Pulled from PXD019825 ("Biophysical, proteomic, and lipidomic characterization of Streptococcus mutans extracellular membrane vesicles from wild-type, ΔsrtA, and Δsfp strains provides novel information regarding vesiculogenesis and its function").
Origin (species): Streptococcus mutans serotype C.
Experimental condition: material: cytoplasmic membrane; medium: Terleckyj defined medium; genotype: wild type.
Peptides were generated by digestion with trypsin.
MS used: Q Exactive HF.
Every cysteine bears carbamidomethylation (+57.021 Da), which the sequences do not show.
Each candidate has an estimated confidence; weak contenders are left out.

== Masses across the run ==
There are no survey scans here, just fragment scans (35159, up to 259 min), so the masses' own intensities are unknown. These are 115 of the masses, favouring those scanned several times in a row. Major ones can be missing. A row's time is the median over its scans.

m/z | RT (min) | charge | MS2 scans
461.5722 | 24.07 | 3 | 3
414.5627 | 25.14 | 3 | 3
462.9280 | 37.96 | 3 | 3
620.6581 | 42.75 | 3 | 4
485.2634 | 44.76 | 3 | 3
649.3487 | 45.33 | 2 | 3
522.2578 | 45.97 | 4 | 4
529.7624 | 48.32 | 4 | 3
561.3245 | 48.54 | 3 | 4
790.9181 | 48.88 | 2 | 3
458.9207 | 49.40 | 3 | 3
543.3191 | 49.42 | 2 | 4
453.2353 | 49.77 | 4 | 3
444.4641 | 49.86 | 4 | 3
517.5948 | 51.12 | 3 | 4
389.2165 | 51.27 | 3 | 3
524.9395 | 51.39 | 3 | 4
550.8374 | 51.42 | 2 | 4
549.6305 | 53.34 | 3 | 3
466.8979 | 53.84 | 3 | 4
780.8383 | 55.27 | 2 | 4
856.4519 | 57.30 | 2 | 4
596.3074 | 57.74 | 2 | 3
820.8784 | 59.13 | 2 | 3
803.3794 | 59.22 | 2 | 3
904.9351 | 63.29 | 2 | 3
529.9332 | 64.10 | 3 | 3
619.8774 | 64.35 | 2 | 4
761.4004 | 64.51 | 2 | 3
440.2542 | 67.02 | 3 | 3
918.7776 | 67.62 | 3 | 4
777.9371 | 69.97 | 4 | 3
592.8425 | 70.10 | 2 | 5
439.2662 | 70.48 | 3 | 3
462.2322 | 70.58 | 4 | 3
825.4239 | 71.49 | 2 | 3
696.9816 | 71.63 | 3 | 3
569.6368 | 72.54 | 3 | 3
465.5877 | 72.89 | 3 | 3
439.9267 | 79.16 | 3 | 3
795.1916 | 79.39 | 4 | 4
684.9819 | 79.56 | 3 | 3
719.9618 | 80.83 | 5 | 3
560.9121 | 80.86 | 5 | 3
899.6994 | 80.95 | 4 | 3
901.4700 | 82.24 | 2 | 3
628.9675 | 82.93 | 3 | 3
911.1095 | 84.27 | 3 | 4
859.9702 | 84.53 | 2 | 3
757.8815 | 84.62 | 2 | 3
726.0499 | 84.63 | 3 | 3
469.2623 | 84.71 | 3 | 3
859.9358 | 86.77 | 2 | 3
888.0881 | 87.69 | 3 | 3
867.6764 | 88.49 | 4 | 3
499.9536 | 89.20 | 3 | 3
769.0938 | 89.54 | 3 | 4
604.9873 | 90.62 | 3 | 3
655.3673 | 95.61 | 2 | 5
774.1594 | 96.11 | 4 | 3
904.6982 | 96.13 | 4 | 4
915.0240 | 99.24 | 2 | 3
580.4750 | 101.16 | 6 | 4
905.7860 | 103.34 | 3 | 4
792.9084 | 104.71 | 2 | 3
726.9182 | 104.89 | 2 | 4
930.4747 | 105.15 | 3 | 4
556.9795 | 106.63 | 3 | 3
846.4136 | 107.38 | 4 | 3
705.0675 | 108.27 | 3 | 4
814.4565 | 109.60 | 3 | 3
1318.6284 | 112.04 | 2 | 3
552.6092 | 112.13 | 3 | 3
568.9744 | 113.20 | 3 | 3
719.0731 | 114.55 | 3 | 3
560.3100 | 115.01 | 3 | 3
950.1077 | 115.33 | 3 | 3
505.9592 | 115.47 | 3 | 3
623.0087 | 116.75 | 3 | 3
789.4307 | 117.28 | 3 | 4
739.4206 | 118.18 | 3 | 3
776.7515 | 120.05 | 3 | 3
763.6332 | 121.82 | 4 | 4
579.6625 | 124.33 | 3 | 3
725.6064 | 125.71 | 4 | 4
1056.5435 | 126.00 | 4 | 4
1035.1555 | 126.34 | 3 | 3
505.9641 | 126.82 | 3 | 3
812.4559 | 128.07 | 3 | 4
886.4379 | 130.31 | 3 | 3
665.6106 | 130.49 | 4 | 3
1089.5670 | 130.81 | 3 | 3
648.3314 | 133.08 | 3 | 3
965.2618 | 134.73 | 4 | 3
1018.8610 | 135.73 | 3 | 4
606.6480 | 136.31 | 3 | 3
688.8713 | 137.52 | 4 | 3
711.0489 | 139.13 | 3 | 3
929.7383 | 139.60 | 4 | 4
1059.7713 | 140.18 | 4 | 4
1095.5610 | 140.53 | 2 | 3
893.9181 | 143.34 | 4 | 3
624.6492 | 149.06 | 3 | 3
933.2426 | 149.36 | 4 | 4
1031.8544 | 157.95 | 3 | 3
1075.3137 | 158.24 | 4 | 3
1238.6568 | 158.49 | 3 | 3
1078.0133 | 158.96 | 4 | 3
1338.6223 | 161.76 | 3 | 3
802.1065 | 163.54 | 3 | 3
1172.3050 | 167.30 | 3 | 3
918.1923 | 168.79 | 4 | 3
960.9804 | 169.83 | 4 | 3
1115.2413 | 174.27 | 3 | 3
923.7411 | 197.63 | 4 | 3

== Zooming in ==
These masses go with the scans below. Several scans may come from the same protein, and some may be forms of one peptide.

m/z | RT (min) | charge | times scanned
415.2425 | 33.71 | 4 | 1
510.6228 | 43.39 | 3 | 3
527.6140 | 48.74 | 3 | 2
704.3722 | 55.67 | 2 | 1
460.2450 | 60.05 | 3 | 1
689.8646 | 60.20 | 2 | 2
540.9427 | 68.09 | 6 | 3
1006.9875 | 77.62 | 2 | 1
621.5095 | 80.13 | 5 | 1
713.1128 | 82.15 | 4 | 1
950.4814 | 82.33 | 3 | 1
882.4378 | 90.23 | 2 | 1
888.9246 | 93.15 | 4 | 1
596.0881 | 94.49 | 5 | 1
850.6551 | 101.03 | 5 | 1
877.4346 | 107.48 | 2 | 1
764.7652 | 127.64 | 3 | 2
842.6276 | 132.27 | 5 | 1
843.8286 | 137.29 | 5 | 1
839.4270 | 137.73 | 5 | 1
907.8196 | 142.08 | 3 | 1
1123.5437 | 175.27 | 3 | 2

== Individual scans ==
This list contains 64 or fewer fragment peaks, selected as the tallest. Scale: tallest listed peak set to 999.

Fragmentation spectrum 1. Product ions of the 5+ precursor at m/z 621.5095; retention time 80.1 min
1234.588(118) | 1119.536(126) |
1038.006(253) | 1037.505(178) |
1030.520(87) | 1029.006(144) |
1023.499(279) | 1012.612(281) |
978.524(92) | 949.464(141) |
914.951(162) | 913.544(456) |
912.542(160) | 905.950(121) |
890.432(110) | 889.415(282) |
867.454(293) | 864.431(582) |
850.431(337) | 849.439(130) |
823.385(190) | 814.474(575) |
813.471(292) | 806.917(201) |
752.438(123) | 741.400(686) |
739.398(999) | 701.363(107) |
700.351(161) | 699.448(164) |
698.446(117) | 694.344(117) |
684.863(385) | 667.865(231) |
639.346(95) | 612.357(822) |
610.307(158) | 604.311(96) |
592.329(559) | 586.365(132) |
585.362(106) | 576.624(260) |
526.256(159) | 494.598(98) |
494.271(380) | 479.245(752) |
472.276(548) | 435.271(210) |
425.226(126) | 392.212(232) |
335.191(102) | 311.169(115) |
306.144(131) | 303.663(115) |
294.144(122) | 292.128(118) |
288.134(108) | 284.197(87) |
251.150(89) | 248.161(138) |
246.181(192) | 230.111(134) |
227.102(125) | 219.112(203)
Peptide: KDIHPEYRPVVFMDTSTGYQFLSGSTK - 99%
Source protein: Large ribosomal subunit protein bL31B (rpmE2, Q8DTN5)
Fragment ions: 227.102 (b2-NH3) | 248.161 (y2) | 251.150 (int(IH)) | 292.128 (int(YQ)) | 335.191 (y3) | 392.212 (y4) | 425.226 (y8-H2O 2+) | 479.245 (y5) | 494.271 (b4) | 494.598 (b12 3+) | 576.624 (b14 3+) | 592.329 (y6) | 610.307 (b15 3+) | 667.865 (b11 2+) | 739.398 (y7) | 741.400 (b12 2+) | 806.917 (b13 2+) | 849.439 (y8-H2O) | 850.431 (y8-NH3) | 864.431 (b14 2+) | 867.454 (y8) | 905.950 (b15-H2O 2+) | 914.951 (b15 2+) | 949.464 (b16-H2O 2+) | 1030.520 (y9) | 1037.505 (b18 2+) | 1038.006 (b18 2+ iso1)
Further peaks fit a co-eluting peptide: QTVVDLLPEVK (2+), giving 230.111 (b2) | 246.181 (y2) | 472.276 (y4) | 585.362 (y5) | 698.446 (y6) | 813.471 (y7) | 912.542 (y8)

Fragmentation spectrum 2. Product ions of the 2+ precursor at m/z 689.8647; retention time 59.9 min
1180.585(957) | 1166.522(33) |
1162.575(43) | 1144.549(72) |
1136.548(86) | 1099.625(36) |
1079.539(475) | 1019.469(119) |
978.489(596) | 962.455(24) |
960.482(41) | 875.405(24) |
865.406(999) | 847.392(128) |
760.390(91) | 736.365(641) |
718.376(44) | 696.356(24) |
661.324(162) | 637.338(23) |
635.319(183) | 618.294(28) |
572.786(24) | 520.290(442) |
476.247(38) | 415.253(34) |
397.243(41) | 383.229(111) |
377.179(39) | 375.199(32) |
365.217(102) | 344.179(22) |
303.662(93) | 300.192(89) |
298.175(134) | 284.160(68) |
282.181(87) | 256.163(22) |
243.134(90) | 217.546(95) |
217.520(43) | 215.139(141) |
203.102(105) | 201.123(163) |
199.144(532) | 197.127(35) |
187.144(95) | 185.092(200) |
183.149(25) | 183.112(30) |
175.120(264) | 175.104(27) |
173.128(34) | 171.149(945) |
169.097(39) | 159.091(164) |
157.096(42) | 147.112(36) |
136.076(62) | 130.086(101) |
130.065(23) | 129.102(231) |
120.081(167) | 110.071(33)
Peptide: VVTTLETDTMLR - 99%
Source protein: 4-hydroxy-tetrahydrodipicolinate synthase (dapA, Q8DUE5)
Fragment ions: 171.149 (a2) | 173.128 (int(VT-CO)) | 175.120 (y1) | 183.112 (int(VT-H2O)) | 185.092 (int(TT-H2O)) | 187.144 (int(TL-CO)) | 197.127 (int(TL-H2O)) | 199.144 (b2) | 201.123 (int(VT)) | 203.102 (int(TT)) | 215.139 (int(TL)) | 243.134 (int(LE)) | 282.181 (b3-H2O) | 300.192 (b3) | 344.179 (int(TLE)) | 383.229 (b4-H2O) | 415.253 (int(VTTL)) | 520.290 (y4) | 618.294 (y5-NH3) | 635.319 (y5) | 736.365 (y6) | 847.392 (y7-H2O) | 865.406 (y7) | 960.482 (b9) | 978.489 (y8) | 1079.539 (y9) | 1162.575 (y10-H2O) | 1180.585 (y10)

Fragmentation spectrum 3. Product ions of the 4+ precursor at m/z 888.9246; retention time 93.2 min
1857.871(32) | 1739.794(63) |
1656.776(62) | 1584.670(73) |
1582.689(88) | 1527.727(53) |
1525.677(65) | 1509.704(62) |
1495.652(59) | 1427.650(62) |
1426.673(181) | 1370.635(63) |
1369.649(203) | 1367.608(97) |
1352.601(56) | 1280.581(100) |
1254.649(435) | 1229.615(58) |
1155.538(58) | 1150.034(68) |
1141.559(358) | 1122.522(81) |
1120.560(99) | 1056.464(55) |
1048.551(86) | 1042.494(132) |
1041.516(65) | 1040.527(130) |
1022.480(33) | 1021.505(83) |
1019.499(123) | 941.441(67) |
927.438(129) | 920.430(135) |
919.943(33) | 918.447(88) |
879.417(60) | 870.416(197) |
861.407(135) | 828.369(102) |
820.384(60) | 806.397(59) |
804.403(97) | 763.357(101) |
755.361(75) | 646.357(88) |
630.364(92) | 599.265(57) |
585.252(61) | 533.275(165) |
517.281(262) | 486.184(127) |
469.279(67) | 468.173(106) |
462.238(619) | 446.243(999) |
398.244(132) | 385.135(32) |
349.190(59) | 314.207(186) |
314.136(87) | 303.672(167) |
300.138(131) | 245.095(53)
Peptide: GQVGGEINVEMDAAPGVDLSRILN(deam)EM(ox)RDQYEK picked at isotope +2 - 15% or GQVGGEINVEMDAAPGVDLSRILNEM(ox)RDQYEK picked at isotope +3 - 10% or GQVGGEIN(deam)VEMDAAPGVDLSRILNEM(ox)RDQYEK picked at isotope +2 - 5% or other - 70%
The extra dalton could be deamidation or an isotope peak.
Source protein: Keratin, type I cytoskeletal 17 (KRT17, Q04695, Homo sapiens) (or a close relative), a common contaminant, if the peptide is right
Fragment ions for the first candidate: 755.361 (b8) | 806.397 (y12 2+) | 820.384 (y6-H2O) | 1122.522 (y30 3+) | 1426.673 (b27-NH3 2+) | 1525.677 (b16) | 1739.794 (b18)

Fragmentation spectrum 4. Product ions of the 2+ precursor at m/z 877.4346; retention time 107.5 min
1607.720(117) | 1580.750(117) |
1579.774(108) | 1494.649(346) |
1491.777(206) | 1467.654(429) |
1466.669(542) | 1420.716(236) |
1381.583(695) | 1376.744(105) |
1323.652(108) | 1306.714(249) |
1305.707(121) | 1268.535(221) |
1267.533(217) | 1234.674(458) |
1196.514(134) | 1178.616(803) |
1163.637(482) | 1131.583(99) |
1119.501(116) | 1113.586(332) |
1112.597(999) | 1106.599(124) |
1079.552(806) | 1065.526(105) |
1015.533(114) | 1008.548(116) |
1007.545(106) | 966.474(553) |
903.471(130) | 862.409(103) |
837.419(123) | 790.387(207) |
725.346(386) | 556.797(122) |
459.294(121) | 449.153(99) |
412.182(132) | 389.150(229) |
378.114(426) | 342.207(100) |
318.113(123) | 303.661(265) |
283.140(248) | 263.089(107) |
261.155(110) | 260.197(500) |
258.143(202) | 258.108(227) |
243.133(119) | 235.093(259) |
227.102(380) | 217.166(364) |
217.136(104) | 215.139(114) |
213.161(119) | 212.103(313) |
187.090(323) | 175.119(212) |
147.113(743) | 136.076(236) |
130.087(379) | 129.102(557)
Peptide: MMDAAAGVEQVAANIIK and a sodium ion in place of a proton (+21.982 Da), position not fixed by the fragments - 90%
Source protein: PTS system mannose-specific EIIAB component (IGS65_009095, A0AAX1K2V9)
Fragment ions: 129.102 (y1-H2O) | 130.087 (y1-NH3) | 147.113 (y1) | 235.093 (a2) | 258.108 (int(DAA)) | 260.197 (y2) | 263.089 (b2) | 318.113 (int(MDA)) | 378.114 (b3) | 389.150 (int(MDAA)) | 449.153 (b4) | 1007.545 (y9) | 1008.548 (y9 iso1) | 1106.599 (y10) | 1163.637 (y11) | 1196.514 (b12) | 1234.674 (y12) | 1267.533 (b13) | 1268.535 (b13 iso1) | 1305.707 (y13) | 1376.744 (y14) | 1381.583 (b14) | 1466.669 (a15) | 1491.777 (y15) | 1494.649 (b15)

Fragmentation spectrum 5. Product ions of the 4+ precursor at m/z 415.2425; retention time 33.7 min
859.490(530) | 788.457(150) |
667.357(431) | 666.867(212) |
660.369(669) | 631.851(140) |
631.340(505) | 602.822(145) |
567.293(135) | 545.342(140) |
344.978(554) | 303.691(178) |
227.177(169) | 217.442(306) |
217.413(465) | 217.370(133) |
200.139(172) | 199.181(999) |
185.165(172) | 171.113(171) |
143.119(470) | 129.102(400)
Peptide: IIVASDTVAKDELRK - 99%
Source protein: PTS system mannose-specific EIIAB component (IGS65_009095, A0AAX1K2V9)
Fragment ions: 129.102 (y1-H2O) | 143.119 (int(VA-CO)) | 171.113 (int(VA)) | 199.181 (a2) | 200.139 (y3-NH3 2+) | 227.177 (b2) | 545.342 (y4) | 631.340 (y11 2+) | 660.369 (y5) | 666.867 (y12 2+) | 788.457 (y6) | 859.490 (y7)

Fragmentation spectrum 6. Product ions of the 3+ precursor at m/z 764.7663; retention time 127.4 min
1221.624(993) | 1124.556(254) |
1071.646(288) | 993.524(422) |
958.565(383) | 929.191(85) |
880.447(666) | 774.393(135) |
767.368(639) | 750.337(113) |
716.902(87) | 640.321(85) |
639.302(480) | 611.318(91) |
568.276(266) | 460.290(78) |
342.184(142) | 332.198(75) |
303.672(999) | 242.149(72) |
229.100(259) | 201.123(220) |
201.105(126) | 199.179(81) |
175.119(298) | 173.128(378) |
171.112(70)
Peptide: KFAIITGLNLPMLIQAYTER - 99%
Source protein: PTS system mannose-specific EIIAB component (IGS65_009095, A0AAX1K2V9)
Fragment ions: 171.112 (int(GL)) | 175.119 (y1) | 201.105 (int(PM-CO)) | 229.100 (int(PM)) | 242.149 (int(IQ)) | 332.198 (int(FAI)) | 342.184 (int(LPM)) | 460.290 (b4) | 568.276 (y4) | 611.318 (y10 2+) | 639.302 (y5) | 750.337 (y6-NH3) | 767.368 (y6) | 880.447 (y7) | 958.565 (b9) | 993.524 (y8) | 1071.646 (b10) | 1124.556 (y9) | 1221.624 (y10)

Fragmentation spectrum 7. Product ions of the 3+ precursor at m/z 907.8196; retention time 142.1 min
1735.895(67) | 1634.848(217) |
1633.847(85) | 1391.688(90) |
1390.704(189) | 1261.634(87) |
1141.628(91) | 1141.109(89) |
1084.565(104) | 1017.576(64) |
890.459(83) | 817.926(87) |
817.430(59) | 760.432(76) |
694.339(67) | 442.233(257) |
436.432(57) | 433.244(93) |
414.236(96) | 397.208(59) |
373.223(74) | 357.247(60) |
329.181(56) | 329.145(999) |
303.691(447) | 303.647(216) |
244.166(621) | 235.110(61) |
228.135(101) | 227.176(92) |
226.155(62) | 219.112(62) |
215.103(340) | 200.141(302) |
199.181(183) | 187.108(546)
Peptide: DVNIITAFITPFKEDGSINFAALPK - 90%
Source protein: 4-hydroxy-tetrahydrodipicolinate synthase (dapA, Q8DUE5)
Fragment ions: 187.108 (a2) | 199.181 (int(II-CO)) | 200.141 (int(NI-CO)) | 215.103 (b2) | 219.112 (int(AF)) | 226.155 (y2-H2O) | 227.176 (int(II)) | 228.135 (int(NI)) | 244.166 (y2) | 329.145 (b3) | 357.247 (y3) | 373.223 (int(PFK)) | 414.236 (a4) | 433.244 (int(ITAF)) | 442.233 (b4) | 760.432 (y7) | 817.430 (y15 2+) | 817.926 (y15 2+ iso1) | 1017.576 (y10) | 1261.634 (y12) | 1633.847 (y15)

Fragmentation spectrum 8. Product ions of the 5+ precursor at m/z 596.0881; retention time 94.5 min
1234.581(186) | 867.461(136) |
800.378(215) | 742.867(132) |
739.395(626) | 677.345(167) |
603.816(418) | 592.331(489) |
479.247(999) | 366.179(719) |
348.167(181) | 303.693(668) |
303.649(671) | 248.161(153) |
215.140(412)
Peptide: DIHPEYRPVVFMDTSTGYQFLSGSTK picked at isotope +1 - 85% or other - 15%
Source protein: Large ribosomal subunit protein bL31B (rpmE2, Q8DTN5)
Fragment ions: 248.161 (y2) | 348.167 (b3-H2O) | 366.179 (b3) | 479.247 (y5) | 592.331 (y6) | 603.816 (b10 2+) | 677.345 (b11 2+) | 739.395 (y7) | 742.867 (b12 2+) | 800.378 (b13 2+) | 867.461 (y8)

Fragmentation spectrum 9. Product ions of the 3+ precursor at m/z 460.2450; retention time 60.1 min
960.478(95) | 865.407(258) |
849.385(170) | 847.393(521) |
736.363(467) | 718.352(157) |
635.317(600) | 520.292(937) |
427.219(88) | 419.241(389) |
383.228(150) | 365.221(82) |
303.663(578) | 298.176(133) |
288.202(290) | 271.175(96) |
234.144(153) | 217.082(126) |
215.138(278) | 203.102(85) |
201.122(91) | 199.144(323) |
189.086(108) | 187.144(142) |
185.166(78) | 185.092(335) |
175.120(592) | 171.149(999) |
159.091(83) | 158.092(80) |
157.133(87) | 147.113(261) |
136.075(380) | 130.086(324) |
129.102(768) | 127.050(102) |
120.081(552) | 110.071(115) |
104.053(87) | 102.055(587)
The same neutral mass as scan 2, in a different charge state and at about the same time. The peaks in common include that scan's b2, b9, y1, y4, y5, y6 and y7.
Peptide: VVTTLETDTMLR - 99%
Source protein: 4-hydroxy-tetrahydrodipicolinate synthase (dapA, Q8DUE5)
Fragment ions: 102.055 (imm E) | 104.053 (imm M) | 158.092 (y1-NH3) | 171.149 (a2) | 175.120 (y1) | 185.092 (int(TT-H2O)) | 187.144 (int(TL-CO)) | 189.086 (int(TD-CO)) | 199.144 (b2) | 201.122 (int(VT)) | 203.102 (int(TT)) | 215.138 (int(TL)) | 217.082 (int(TD)) | 271.175 (y2-NH3) | 288.202 (y2) | 383.228 (b4-H2O) | 419.241 (y3) | 520.292 (y4) | 635.317 (y5) | 718.352 (y6-H2O) | 736.363 (y6) | 847.393 (y7-H2O) | 865.407 (y7) | 960.478 (b9)

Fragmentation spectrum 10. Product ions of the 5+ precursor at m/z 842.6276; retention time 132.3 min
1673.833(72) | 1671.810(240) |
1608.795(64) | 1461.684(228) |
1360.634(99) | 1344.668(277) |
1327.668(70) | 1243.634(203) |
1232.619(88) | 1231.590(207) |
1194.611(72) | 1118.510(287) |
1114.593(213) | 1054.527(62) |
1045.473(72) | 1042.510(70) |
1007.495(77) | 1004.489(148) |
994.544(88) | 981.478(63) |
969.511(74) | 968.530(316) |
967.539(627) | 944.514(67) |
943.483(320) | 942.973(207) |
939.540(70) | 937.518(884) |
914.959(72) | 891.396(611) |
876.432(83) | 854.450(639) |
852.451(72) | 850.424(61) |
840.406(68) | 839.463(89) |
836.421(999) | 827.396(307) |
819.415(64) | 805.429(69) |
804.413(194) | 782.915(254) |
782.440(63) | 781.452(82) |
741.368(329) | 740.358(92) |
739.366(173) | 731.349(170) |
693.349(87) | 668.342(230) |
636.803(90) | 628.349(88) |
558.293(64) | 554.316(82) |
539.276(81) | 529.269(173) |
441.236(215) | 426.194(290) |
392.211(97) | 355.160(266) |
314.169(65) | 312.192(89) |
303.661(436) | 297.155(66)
Peptide: FGNTHALILFETPQEALEAIEGGVPITELNIGSM(ox)AHSTGK - 90%
Source protein: PTS system mannose-specific EIIAB component (IGS65_009095, A0AAX1K2V9)
Fragment ions: 312.192 (int(PIT)) | 314.169 (int(EAL)) | 355.160 (int(PQE)) | 392.211 (y4) | 426.194 (int(PQEA)) | 529.269 (y5) | 539.276 (int(PQEAL)) | 554.316 (int(PITEL)) | 731.349 (y14 2+) | 741.368 (b7) | 804.413 (y16-CH4SO 2+) | 827.396 (y16-H2O 2+) | 836.421 (y16 2+) | 854.450 (b8) | 876.432 (b16-H2O 2+) | 891.396 (y9) | 939.540 (a9) | 942.973 (y19 2+) | 943.483 (y19 2+ iso1) | 967.539 (b9) | 1004.489 (y10) | 1007.495 (y20 2+) | 1054.527 (y11-CH4SO) | 1114.593 (b10) | 1118.510 (y11) | 1194.611 (y34 3+) | 1231.590 (y12) | 1243.634 (b11) | 1327.668 (b12-NH3) | 1344.668 (b12) | 1360.634 (y13) | 1461.684 (y14) | 1671.810 (y16)

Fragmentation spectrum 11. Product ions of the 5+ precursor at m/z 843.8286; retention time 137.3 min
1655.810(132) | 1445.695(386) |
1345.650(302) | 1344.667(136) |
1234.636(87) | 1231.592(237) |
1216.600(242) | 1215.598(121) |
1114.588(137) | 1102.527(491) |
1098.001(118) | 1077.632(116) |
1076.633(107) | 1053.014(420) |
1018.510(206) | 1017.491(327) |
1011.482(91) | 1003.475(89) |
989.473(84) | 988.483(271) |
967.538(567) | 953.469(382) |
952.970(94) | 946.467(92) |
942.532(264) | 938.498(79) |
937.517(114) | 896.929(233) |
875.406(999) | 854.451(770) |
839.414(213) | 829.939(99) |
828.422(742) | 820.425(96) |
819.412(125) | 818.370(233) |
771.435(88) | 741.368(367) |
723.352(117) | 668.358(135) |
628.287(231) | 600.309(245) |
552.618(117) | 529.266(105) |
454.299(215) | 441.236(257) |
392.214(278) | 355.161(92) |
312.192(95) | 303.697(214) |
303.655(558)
Peptide: FGNTHALILFETPQEALEAIEGGVPITELNIGSMAHSTGK, carrying a sodium ion in place of a proton (+21.982 Da) at an undetermined site - 40% or other - 60%
Source protein: PTS system mannose-specific EIIAB component (IGS65_009095, A0AAX1K2V9), if the peptide is right
Fragment ions: 312.192 (int(PIT)) | 355.161 (int(PQE)) | 392.214 (y4) | 441.236 (int(PITE)) | 529.266 (y5) | 552.618 (y16 3+) | 600.309 (y6) | 628.287 (b6) | 668.358 (int(PITELN)) | 723.352 (y14 2+) | 741.368 (b7) | 818.370 (y8) | 819.412 (y16-H2O 2+) | 828.422 (y16 2+) | 854.451 (b8) | 875.406 (y9) | 952.970 (b17 2+) | 967.538 (b9) | 988.483 (y10) | 1017.491 (b18 2+) | 1053.014 (b19 2+) | 1102.527 (y11) | 1114.588 (b10) | 1215.598 (y12) | 1344.667 (y13) | 1445.695 (y14) | 1655.810 (y16)

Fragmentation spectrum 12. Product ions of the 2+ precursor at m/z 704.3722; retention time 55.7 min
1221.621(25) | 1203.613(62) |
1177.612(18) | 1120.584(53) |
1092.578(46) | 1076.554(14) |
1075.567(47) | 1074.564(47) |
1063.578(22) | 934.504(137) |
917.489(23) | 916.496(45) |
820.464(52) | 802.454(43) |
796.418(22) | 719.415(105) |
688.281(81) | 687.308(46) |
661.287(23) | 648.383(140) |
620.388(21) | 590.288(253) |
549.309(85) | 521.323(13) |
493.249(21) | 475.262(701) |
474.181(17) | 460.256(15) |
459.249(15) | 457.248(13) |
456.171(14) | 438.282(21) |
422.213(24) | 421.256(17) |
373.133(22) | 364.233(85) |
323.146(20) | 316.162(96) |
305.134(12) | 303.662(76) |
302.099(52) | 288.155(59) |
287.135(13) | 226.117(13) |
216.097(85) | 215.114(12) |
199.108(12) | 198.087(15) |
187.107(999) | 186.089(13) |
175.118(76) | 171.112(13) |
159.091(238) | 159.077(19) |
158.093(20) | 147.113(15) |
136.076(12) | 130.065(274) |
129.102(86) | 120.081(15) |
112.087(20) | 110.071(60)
Peptide: LLHGQVATNWTPA - 99%
Source protein: PTS system mannose-specific EIIAB component (IGS65_009095, A0AAX1K2V9)
Fragment ions: 110.071 (imm H) | 159.091 (imm W) | 171.112 (int(VA)) | 187.107 (y2) | 198.087 (int(TN-H2O)) | 199.108 (int(TP)) | 216.097 (int(TN)) | 287.135 (int(ATN)) | 288.155 (y3) | 323.146 (int(HGQ)) | 364.233 (b3) | 421.256 (b4) | 422.213 (int(HGQV)) | 459.249 (b9-NH3 2+) | 549.309 (b5) | 620.388 (a6) | 648.383 (b6) | 719.415 (b7) | 802.454 (b8-H2O) | 820.464 (b8) | 916.496 (b9-H2O) | 917.489 (b9-NH3) | 934.504 (b9) | 1120.584 (b10) | 1203.613 (b11-H2O) | 1221.621 (b11)

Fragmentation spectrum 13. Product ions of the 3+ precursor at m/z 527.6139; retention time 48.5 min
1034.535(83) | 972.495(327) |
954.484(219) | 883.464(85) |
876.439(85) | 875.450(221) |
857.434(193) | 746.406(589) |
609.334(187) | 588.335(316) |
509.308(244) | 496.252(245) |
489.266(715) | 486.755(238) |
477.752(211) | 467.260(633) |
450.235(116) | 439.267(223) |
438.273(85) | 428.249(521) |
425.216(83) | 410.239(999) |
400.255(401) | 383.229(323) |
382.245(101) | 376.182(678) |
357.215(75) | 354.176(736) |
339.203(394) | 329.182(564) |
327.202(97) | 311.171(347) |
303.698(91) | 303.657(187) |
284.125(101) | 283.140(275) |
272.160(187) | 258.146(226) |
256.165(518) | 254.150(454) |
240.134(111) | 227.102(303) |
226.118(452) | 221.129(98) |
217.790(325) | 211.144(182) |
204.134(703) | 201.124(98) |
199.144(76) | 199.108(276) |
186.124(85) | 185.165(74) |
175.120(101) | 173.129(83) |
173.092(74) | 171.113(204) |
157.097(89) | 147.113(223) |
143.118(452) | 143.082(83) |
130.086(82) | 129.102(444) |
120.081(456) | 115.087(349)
Peptide: AAPQGAIPEGTVIGDGK - 99%
Source protein: PTS system mannose-specific EIIAB component (IGS65_009095, A0AAX1K2V9)
Fragment ions: 115.087 (a2) | 129.102 (y1-H2O) | 130.086 (y1-NH3) | 143.082 (b2) | 147.113 (y1) | 186.124 (y2-H2O) | 204.134 (y2) | 240.134 (b3) | 258.146 (int(GTV)) | 283.140 (int(PQG)) | 284.125 (int(PEG)) | 339.203 (int(GAIP)) | 354.176 (int(APQG)) | 376.182 (y4) | 425.216 (b5) | 467.260 (int(PQGAI)) | 477.752 (y10-H2O 2+) | 486.755 (y10 2+) | 489.266 (y5) | 496.252 (b6) | 588.335 (y6) | 609.334 (b7) | 746.406 (y8) | 857.434 (y9-H2O) | 875.450 (y9) | 954.484 (y10-H2O) | 972.495 (y10)

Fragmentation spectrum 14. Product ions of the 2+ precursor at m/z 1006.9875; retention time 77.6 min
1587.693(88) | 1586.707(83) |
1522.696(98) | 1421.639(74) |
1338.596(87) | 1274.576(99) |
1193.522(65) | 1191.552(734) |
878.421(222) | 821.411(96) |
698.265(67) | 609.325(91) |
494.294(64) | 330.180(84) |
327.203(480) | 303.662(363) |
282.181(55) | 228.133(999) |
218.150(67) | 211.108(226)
Peptide: VQVVTFM(ox)PSEGPDDLYAK picked at isotope +1 - 99%
Source protein: PTS system mannose-specific EIIAB component (IGS65_009095, A0AAX1K2V9)
Fragment ions: 211.108 (b2-NH3) | 218.150 (y2) | 228.133 (b2) | 327.203 (b3) | 494.294 (y4) | 609.325 (y5) | 821.411 (b7) | 878.421 (y8) | 1191.552 (b11) | 1338.596 (y12) | 1522.696 (y14-CH4SO) | 1586.707 (y14)

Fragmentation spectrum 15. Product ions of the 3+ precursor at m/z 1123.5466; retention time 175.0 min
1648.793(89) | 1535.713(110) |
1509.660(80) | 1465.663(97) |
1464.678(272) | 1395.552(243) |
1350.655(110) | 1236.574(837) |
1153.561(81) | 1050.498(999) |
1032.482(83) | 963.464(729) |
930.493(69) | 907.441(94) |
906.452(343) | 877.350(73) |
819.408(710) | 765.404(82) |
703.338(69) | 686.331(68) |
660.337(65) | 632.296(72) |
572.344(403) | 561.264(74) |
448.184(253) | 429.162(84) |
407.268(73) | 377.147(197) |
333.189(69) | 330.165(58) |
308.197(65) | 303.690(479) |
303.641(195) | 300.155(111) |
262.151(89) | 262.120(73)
Peptide: FNDAIAAFDADDEILVLADLWSGSPFNQASR - 90%
Source protein: PTS system mannose-specific EIIAB component (IGS65_009095, A0AAX1K2V9)
Fragment ions: 262.120 (b2) | 262.151 (y2) | 300.155 (int(DAI)) | 333.189 (y3) | 377.147 (b3) | 448.184 (b4) | 561.264 (b5) | 632.296 (b6) | 703.338 (b7) | 819.408 (y7) | 906.452 (y8) | 963.464 (y9) | 1032.482 (y10-H2O) | 1050.498 (y10) | 1236.574 (y11) | 1395.552 (b13) | 1464.678 (y13) | 1535.713 (y14) | 1648.793 (y15)

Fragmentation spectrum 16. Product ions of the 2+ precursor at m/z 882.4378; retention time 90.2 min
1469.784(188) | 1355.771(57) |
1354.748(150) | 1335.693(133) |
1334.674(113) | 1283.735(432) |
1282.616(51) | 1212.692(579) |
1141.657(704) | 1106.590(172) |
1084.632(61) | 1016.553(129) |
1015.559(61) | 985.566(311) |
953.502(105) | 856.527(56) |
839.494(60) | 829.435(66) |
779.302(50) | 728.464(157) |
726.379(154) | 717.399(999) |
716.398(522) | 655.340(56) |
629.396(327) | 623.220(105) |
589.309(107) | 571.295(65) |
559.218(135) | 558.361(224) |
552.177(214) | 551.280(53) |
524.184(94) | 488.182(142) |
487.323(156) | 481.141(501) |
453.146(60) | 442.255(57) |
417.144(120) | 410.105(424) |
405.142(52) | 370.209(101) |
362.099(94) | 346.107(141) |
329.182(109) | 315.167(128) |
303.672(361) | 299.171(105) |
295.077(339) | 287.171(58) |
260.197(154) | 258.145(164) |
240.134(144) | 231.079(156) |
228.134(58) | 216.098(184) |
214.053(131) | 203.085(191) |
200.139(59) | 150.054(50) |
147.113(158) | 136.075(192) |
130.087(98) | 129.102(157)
Peptide: M(ox)M(ox)DAAAGVEQVAANIIK - 99%
Source protein: PTS system mannose-specific EIIAB component (IGS65_009095, A0AAX1K2V9)
Fragment ions: 129.102 (y1-H2O) | 130.087 (y1-NH3) | 147.113 (y1) | 200.139 (int(QV-CO)) | 228.134 (int(QV)) | 231.079 (b2-CH4SO) | 260.197 (y2) | 295.077 (b2) | 299.171 (int(QVA)) | 346.107 (b3-CH4SO) | 370.209 (int(QVAA)) | 405.142 (int(M(ox)DAA)) | 410.105 (b3) | 417.144 (b4-CH4SO) | 453.146 (a4) | 481.141 (b4) | 487.323 (y4) | 488.182 (b5-CH4SO) | 524.184 (a5) | 552.177 (b5) | 558.361 (y5) | 559.218 (b6-CH4SO) | 623.220 (b6) | 629.396 (y6) | 728.464 (y7) | 779.302 (b8) | 839.494 (y8-NH3) | 856.527 (y8) | 985.566 (y9) | 1084.632 (y10) | 1141.657 (y11) | 1212.692 (y12) | 1283.735 (y13) | 1469.784 (y15)

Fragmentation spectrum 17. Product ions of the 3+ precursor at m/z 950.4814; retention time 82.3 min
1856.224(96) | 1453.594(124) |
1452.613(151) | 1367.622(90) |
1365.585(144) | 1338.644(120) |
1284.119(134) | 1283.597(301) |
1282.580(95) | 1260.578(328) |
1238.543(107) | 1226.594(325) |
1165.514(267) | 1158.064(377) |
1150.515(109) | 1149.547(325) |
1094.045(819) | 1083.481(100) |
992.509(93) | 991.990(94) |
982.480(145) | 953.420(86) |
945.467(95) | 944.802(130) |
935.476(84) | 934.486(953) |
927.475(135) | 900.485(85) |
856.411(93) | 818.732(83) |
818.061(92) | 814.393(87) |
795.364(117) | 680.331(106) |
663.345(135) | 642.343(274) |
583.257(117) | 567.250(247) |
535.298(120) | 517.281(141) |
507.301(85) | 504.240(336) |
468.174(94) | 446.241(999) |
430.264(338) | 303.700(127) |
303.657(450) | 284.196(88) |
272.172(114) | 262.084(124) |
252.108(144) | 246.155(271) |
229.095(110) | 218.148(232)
Peptide: AVLNHQGFDAGPLRLPLVACTDEEAR - 90%
Source protein: 4-hydroxy-tetrahydrodipicolinate synthase (dapA, Q8DUE5)
Fragment ions: 246.155 (y2) | 252.108 (int(NH)) | 262.084 (int(CT)) | 284.196 (b3) | 504.240 (y4) | 507.301 (a5) | 517.281 (b5-H2O) | 535.298 (b5) | 663.345 (b6) | 900.485 (b17 2+) | 934.486 (y17 2+) | 944.802 (p-NH3 3+) | 982.480 (b9) | 991.990 (y18 2+) | 1094.045 (y20 2+) | 1149.547 (y21-NH3 2+) | 1158.064 (y21 2+) | 1226.594 (y22 2+) | 1260.578 (y11) | 1283.597 (y23 2+)

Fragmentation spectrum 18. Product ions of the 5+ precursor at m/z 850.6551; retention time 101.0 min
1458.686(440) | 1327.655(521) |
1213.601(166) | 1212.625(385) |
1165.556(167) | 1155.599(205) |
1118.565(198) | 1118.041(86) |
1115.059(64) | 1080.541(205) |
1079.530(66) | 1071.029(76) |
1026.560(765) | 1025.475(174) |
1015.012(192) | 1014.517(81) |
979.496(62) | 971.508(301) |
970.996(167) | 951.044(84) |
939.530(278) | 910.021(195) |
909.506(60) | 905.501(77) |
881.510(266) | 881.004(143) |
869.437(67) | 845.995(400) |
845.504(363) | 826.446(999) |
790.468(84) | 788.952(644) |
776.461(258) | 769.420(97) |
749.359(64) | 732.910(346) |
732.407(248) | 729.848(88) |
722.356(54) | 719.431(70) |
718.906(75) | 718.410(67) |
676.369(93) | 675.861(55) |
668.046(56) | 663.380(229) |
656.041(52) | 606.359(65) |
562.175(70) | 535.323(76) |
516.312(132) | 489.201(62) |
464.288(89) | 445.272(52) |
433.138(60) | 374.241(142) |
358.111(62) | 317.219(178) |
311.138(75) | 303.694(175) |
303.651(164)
Peptide: LIEHLLAHHTQGLLLAGTTAESPTLTHDEELELFAAVQK picked at isotope +2 - 90%
Source protein: 4-hydroxy-tetrahydrodipicolinate synthase (dapA, Q8DUE5)
Fragment ions: 374.241 (y3) | 445.272 (y4) | 516.312 (y5) | 606.359 (b5) | 663.380 (y6) | 675.861 (b12 2+) | 676.369 (b12 2+ iso1) | 719.431 (b6) | 732.407 (b13 2+) | 732.910 (b13 2+ iso1) | 776.461 (y7) | 788.952 (b14 2+) | 790.468 (b7) | 845.504 (b15 2+) | 881.004 (b16 2+) | 881.510 (b16 2+ iso1) | 905.501 (y8) | 909.506 (b17 2+) | 951.044 (b18-H2O 2+) | 970.996 (y17 2+) | 1014.517 (y18 2+) | 1015.012 (y18 2+ iso1) | 1327.655 (y25-NH3 2+)

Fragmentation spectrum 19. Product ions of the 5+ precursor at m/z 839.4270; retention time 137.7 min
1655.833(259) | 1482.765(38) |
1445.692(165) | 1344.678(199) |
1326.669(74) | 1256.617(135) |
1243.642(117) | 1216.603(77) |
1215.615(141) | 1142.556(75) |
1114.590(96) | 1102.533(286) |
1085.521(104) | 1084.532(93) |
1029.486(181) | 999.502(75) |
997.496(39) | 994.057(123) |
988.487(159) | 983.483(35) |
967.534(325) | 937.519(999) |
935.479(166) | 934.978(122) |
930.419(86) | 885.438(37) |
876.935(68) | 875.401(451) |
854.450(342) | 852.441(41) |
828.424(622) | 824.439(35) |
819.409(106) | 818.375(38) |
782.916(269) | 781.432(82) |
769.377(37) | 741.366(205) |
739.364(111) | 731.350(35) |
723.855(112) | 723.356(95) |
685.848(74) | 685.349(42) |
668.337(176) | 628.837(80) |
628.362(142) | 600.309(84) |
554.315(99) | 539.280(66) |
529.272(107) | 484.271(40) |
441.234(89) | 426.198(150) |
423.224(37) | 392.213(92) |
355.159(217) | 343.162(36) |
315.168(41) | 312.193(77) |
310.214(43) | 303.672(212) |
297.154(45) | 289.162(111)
Relative to scan 10, this peptide measures about 16.00 Da lighter. Recurring here: that scan's b7, b8, b9, b11, y4 and y5. Moved by the same mass, divided by the ion's charge: that scan's y9 to 875.401, y10 to 988.487, y14 to 1445.692, y14 2+ to 723.356, y16 to 1655.833.
Peptide: FGNTHALILFETPQEALEAIEGGVPITELNIGSMAHSTGK - 99%
Source protein: PTS system mannose-specific EIIAB component (IGS65_009095, A0AAX1K2V9)
Fragment ions: 310.214 (int(VPI)) | 312.193 (int(PIT)) | 343.162 (int(EGGV)) | 355.159 (int(PQE)) | 392.213 (y4) | 426.198 (int(PQEA)) | 441.234 (int(PITE)) | 484.271 (b9 2+) | 529.272 (y5) | 539.280 (int(PQEAL)) | 554.315 (int(PITEL)) | 600.309 (y6) | 723.356 (y14 2+) | 723.855 (y14 2+ iso1) | 731.350 (y7) | 741.366 (b7) | 818.375 (y8) | 819.409 (y16-H2O 2+) | 828.424 (y16 2+) | 854.450 (b8) | 875.401 (y9) | 876.935 (b16-NH3 2+) | 885.438 (b16 2+) | 934.978 (y19 2+) | 935.479 (y19 2+ iso1) | 967.534 (b9) | 988.487 (y10) | 997.496 (b18-H2O 2+) | 999.502 (y20 2+) | 1102.533 (y11) | 1215.615 (y12) | 1243.642 (b11) | 1326.669 (b12-H2O) | 1445.692 (y14) | 1655.833 (y16)

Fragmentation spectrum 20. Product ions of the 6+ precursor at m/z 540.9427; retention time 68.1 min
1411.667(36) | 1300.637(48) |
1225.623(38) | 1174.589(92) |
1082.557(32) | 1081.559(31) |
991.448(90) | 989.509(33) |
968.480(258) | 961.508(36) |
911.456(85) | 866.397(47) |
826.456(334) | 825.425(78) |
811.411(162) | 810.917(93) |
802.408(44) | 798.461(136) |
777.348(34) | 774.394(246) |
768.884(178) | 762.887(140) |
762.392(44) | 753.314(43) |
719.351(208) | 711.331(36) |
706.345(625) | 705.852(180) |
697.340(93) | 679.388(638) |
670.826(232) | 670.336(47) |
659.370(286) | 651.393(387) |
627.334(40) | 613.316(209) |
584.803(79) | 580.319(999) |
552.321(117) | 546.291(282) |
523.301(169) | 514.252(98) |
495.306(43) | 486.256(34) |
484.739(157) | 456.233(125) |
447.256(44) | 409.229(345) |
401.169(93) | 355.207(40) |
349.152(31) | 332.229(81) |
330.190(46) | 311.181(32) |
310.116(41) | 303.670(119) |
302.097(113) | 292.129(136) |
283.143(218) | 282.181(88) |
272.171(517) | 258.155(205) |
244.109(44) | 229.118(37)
Peptide: unidentified

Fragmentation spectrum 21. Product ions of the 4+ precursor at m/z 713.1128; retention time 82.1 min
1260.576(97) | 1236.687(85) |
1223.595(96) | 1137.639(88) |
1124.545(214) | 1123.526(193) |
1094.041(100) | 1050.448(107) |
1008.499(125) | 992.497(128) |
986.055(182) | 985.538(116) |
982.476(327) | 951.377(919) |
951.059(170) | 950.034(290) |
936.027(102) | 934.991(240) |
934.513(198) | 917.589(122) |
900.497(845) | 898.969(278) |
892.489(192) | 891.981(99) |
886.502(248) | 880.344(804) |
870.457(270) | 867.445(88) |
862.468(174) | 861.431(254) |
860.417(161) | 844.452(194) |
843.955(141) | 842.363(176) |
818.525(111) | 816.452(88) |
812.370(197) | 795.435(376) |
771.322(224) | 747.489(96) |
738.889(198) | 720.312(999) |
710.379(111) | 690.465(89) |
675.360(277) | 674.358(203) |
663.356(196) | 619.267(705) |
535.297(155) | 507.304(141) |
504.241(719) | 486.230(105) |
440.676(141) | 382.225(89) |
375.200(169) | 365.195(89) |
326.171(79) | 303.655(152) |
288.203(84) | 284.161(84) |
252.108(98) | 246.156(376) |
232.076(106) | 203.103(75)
Same neutral mass as scan 17, in a different charge state and at about the same time. Shared peaks include scan 17's b5, b6, b9, b17 2+, y2, y4, y11 and y20 2+.
Peptide: AVLNHQGFDAGPLRLPLVACTDEEAR - 99%
Source protein: 4-hydroxy-tetrahydrodipicolinate synthase (dapA, Q8DUE5)
Fragment ions: 232.076 (int(AC)) | 246.156 (y2) | 252.108 (int(NH)) | 365.195 (int(LNH)) | 375.200 (y3) | 440.676 (y7 2+) | 486.230 (y4-H2O) | 504.241 (y4) | 507.304 (a5) | 535.297 (b5) | 619.267 (y5) | 663.356 (b6) | 690.465 (int(PLRLPL)) | 720.312 (y6) | 738.889 (b14 2+) | 795.435 (b15 2+) | 843.955 (b16 2+) | 844.452 (b16 2+ iso1) | 867.445 (b8) | 870.457 (y15 2+) | 880.344 (y7) | 891.981 (b17-NH3 2+) | 892.489 (b17-NH3 2+ iso1) | 898.969 (y16 2+) | 900.497 (b17 2+) | 950.034 (b18 2+) | 951.377 (y8) | 982.476 (b9) | 1050.448 (y9) | 1094.041 (y20 2+) | 1260.576 (y11)

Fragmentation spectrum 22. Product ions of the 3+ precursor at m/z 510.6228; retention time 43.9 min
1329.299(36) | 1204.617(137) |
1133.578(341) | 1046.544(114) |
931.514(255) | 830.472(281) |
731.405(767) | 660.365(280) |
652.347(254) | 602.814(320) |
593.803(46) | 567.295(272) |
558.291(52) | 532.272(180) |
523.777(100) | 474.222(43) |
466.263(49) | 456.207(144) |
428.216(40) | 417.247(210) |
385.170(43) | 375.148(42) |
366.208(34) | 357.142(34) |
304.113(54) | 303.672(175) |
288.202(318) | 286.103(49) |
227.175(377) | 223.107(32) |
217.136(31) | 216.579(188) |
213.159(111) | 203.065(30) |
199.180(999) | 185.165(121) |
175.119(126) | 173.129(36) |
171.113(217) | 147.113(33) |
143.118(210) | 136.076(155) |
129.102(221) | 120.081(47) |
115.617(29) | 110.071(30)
Relative to scan 5, the neutral mass is about 128.09 Da lighter. The peaks in common include scan 5's b2. Moved by the same mass, divided by the ion's charge: scan 5's y4 to 417.247 (y3 here), y5 to 532.272 (y4 here), y6 to 660.365 (y5 here), y7 to 731.405 (y6 here), y11 2+ to 567.295 (y10 2+ here).
Peptide: IIVASDTVAKDELR - 99%
Source protein: PTS system mannose-specific EIIAB component (IGS65_009095, A0AAX1K2V9)
Fragment ions: 143.118 (int(VA-CO)) | 171.113 (int(VA)) | 175.119 (y1) | 185.165 (int(IV-CO)) | 199.180 (a2) | 203.065 (int(SD)) | 213.159 (int(IV)) | 227.175 (b2) | 286.103 (int(SDT-H2O)) | 288.202 (y2) | 304.113 (int(SDT)) | 366.208 (y6 2+) | 375.148 (int(ASDT)) | 417.247 (y3) | 466.263 (y8 2+) | 523.777 (y9 2+) | 532.272 (y4) | 558.291 (y10-H2O 2+) | 567.295 (y10 2+) | 593.803 (y11-H2O 2+) | 602.814 (y11 2+) | 652.347 (y12 2+) | 660.365 (y5) | 731.405 (y6) | 830.472 (y7) | 931.514 (y8) | 1046.544 (y9) | 1133.578 (y10) | 1204.617 (y11)

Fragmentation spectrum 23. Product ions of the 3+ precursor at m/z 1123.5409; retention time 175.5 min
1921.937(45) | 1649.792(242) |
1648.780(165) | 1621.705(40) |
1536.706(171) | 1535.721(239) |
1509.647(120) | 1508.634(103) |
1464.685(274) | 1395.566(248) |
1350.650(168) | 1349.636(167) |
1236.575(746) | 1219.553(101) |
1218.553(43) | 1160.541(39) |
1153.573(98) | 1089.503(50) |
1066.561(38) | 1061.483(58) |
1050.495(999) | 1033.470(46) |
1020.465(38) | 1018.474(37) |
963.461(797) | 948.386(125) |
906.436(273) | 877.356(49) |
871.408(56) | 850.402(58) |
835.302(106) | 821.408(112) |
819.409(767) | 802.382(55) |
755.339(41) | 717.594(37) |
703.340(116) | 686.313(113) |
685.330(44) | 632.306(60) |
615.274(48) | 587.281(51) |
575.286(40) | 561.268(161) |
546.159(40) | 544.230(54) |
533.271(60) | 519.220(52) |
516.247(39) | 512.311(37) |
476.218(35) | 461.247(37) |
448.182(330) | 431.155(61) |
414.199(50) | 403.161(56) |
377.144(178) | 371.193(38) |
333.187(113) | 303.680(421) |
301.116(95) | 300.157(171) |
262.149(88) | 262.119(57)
The same precursor as scan 15. The peaks in common include scan 15's y7, y8, y9, y10, y11, y13, y14 and y15.
Peptide: FNDAIAAFDADDEILVLADLWSGSPFNQASR - 99%
Source protein: PTS system mannose-specific EIIAB component (IGS65_009095, A0AAX1K2V9)
Fragment ions: 262.119 (b2) | 262.149 (y2) | 300.157 (int(DAI)) | 301.116 (int(NDA)) | 333.187 (y3) | 371.193 (int(DAIA)) | 377.144 (b3) | 414.199 (int(NDAI)) | 431.155 (b4-NH3) | 448.182 (b4) | 461.247 (y4) | 533.271 (a5) | 544.230 (b5-NH3) | 561.268 (b5) | 575.286 (y5) | 615.274 (b6-NH3) | 632.306 (b6) | 685.330 (b7-H2O) | 686.313 (b7-NH3) | 703.340 (b7) | 802.382 (y7-NH3) | 819.409 (y7) | 850.402 (b8) | 906.436 (y8) | 963.461 (y9) | 1018.474 (b10-H2O) | 1033.470 (y10-NH3) | 1050.495 (y10) | 1218.553 (y11-H2O) | 1219.553 (y11-NH3) | 1236.575 (y11) | 1349.636 (y12) | 1350.650 (y12 iso1) | 1395.566 (b13) | 1464.685 (y13) | 1508.634 (b14) | 1509.647 (b14 iso1) | 1535.721 (y14) | 1648.780 (y15) | 1649.792 (y15 iso1)

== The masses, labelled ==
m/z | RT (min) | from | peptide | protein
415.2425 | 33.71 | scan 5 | IIVASDTVAKDELRK | PTS system mannose-specific EIIAB component (A0AAX1K2V9)
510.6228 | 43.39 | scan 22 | IIVASDTVAKDELR | PTS system mannose-specific EIIAB component (A0AAX1K2V9)
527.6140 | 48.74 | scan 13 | AAPQGAIPEGTVIGDGK | PTS system mannose-specific EIIAB component (A0AAX1K2V9)
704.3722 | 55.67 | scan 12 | LLHGQVATNWTPA | PTS system mannose-specific EIIAB component (A0AAX1K2V9)
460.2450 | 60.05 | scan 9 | VVTTLETDTMLR | dapA
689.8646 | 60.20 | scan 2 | VVTTLETDTMLR | dapA
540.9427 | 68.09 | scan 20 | unknown | -
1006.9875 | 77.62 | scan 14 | VQVVTFM(ox)PSEGPDDLYAK picked at isotope +1 | PTS system mannose-specific EIIAB component (A0AAX1K2V9)
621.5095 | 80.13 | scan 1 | KDIHPEYRPVVFMDTSTGYQFLSGSTK | rpmE2
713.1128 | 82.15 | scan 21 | AVLNHQGFDAGPLRLPLVACTDEEAR | dapA
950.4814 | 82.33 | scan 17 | AVLNHQGFDAGPLRLPLVACTDEEAR | dapA
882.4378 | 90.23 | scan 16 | M(ox)M(ox)DAAAGVEQVAANIIK | PTS system mannose-specific EIIAB component (A0AAX1K2V9)
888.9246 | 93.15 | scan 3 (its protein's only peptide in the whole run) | GQVGGEINVEMDAAPGVDLSRILN(deam)EM(ox)RDQYEK picked at isotope +2 (only a guess) | KRT17 of Homo sapiens (or a close relative), a contaminant, if the peptide is right (rests on one peptide)
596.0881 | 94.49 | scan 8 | DIHPEYRPVVFMDTSTGYQFLSGSTK picked at isotope +1 | rpmE2
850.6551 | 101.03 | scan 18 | LIEHLLAHHTQGLLLAGTTAESPTLTHDEELELFAAVQK picked at isotope +2 | dapA
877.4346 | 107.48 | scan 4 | MMDAAAGVEQVAANIIK + a sodium ion in place of a proton (+21.982 Da) (site open) | PTS system mannose-specific EIIAB component (A0AAX1K2V9)
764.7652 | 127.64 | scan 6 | KFAIITGLNLPMLIQAYTER | PTS system mannose-specific EIIAB component (A0AAX1K2V9)
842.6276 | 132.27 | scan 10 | FGNTHALILFETPQEALEAIEGGVPITELNIGSM(ox)AHSTGK | PTS system mannose-specific EIIAB component (A0AAX1K2V9)
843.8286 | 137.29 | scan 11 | FGNTHALILFETPQEALEAIEGGVPITELNIGSMAHSTGK plus a sodium ion in place of a proton (+21.982 Da), site not determined (only a guess) | PTS system mannose-specific EIIAB component (A0AAX1K2V9), if the peptide is right
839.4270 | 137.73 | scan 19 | FGNTHALILFETPQEALEAIEGGVPITELNIGSMAHSTGK | PTS system mannose-specific EIIAB component (A0AAX1K2V9)
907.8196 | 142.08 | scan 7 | DVNIITAFITPFKEDGSINFAALPK | dapA
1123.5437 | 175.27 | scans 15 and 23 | FNDAIAAFDADDEILVLADLWSGSPFNQASR | PTS system mannose-specific EIIAB component (A0AAX1K2V9)

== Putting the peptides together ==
- Scans 1 and 8: 2 peptides of Large ribosomal subunit protein bL31B (rpmE2, Q8DTN5). These scans cover residues 3-29 of its 80 residues.
- Scans 2, 7, 9, 17, 18 and 21: 4 peptides of 4-hydroxy-tetrahydrodipicolinate synthase (dapA, Q8DUE5). These scans cover residues 8-71, 146-157 and 260-285 of its 293 residues.
- Scans 4, 5, 6, 10, 12, 13, 14, 15, 16, 19, 22 and 23: 9 peptides of PTS system mannose-specific EIIAB component (IGS65_009095, A0AAX1K2V9). These scans cover residues 31-79, 88-124, 151-167, 179-191, 197-211 and 241-280 of its 330 residues. Scan 11 may belong here too.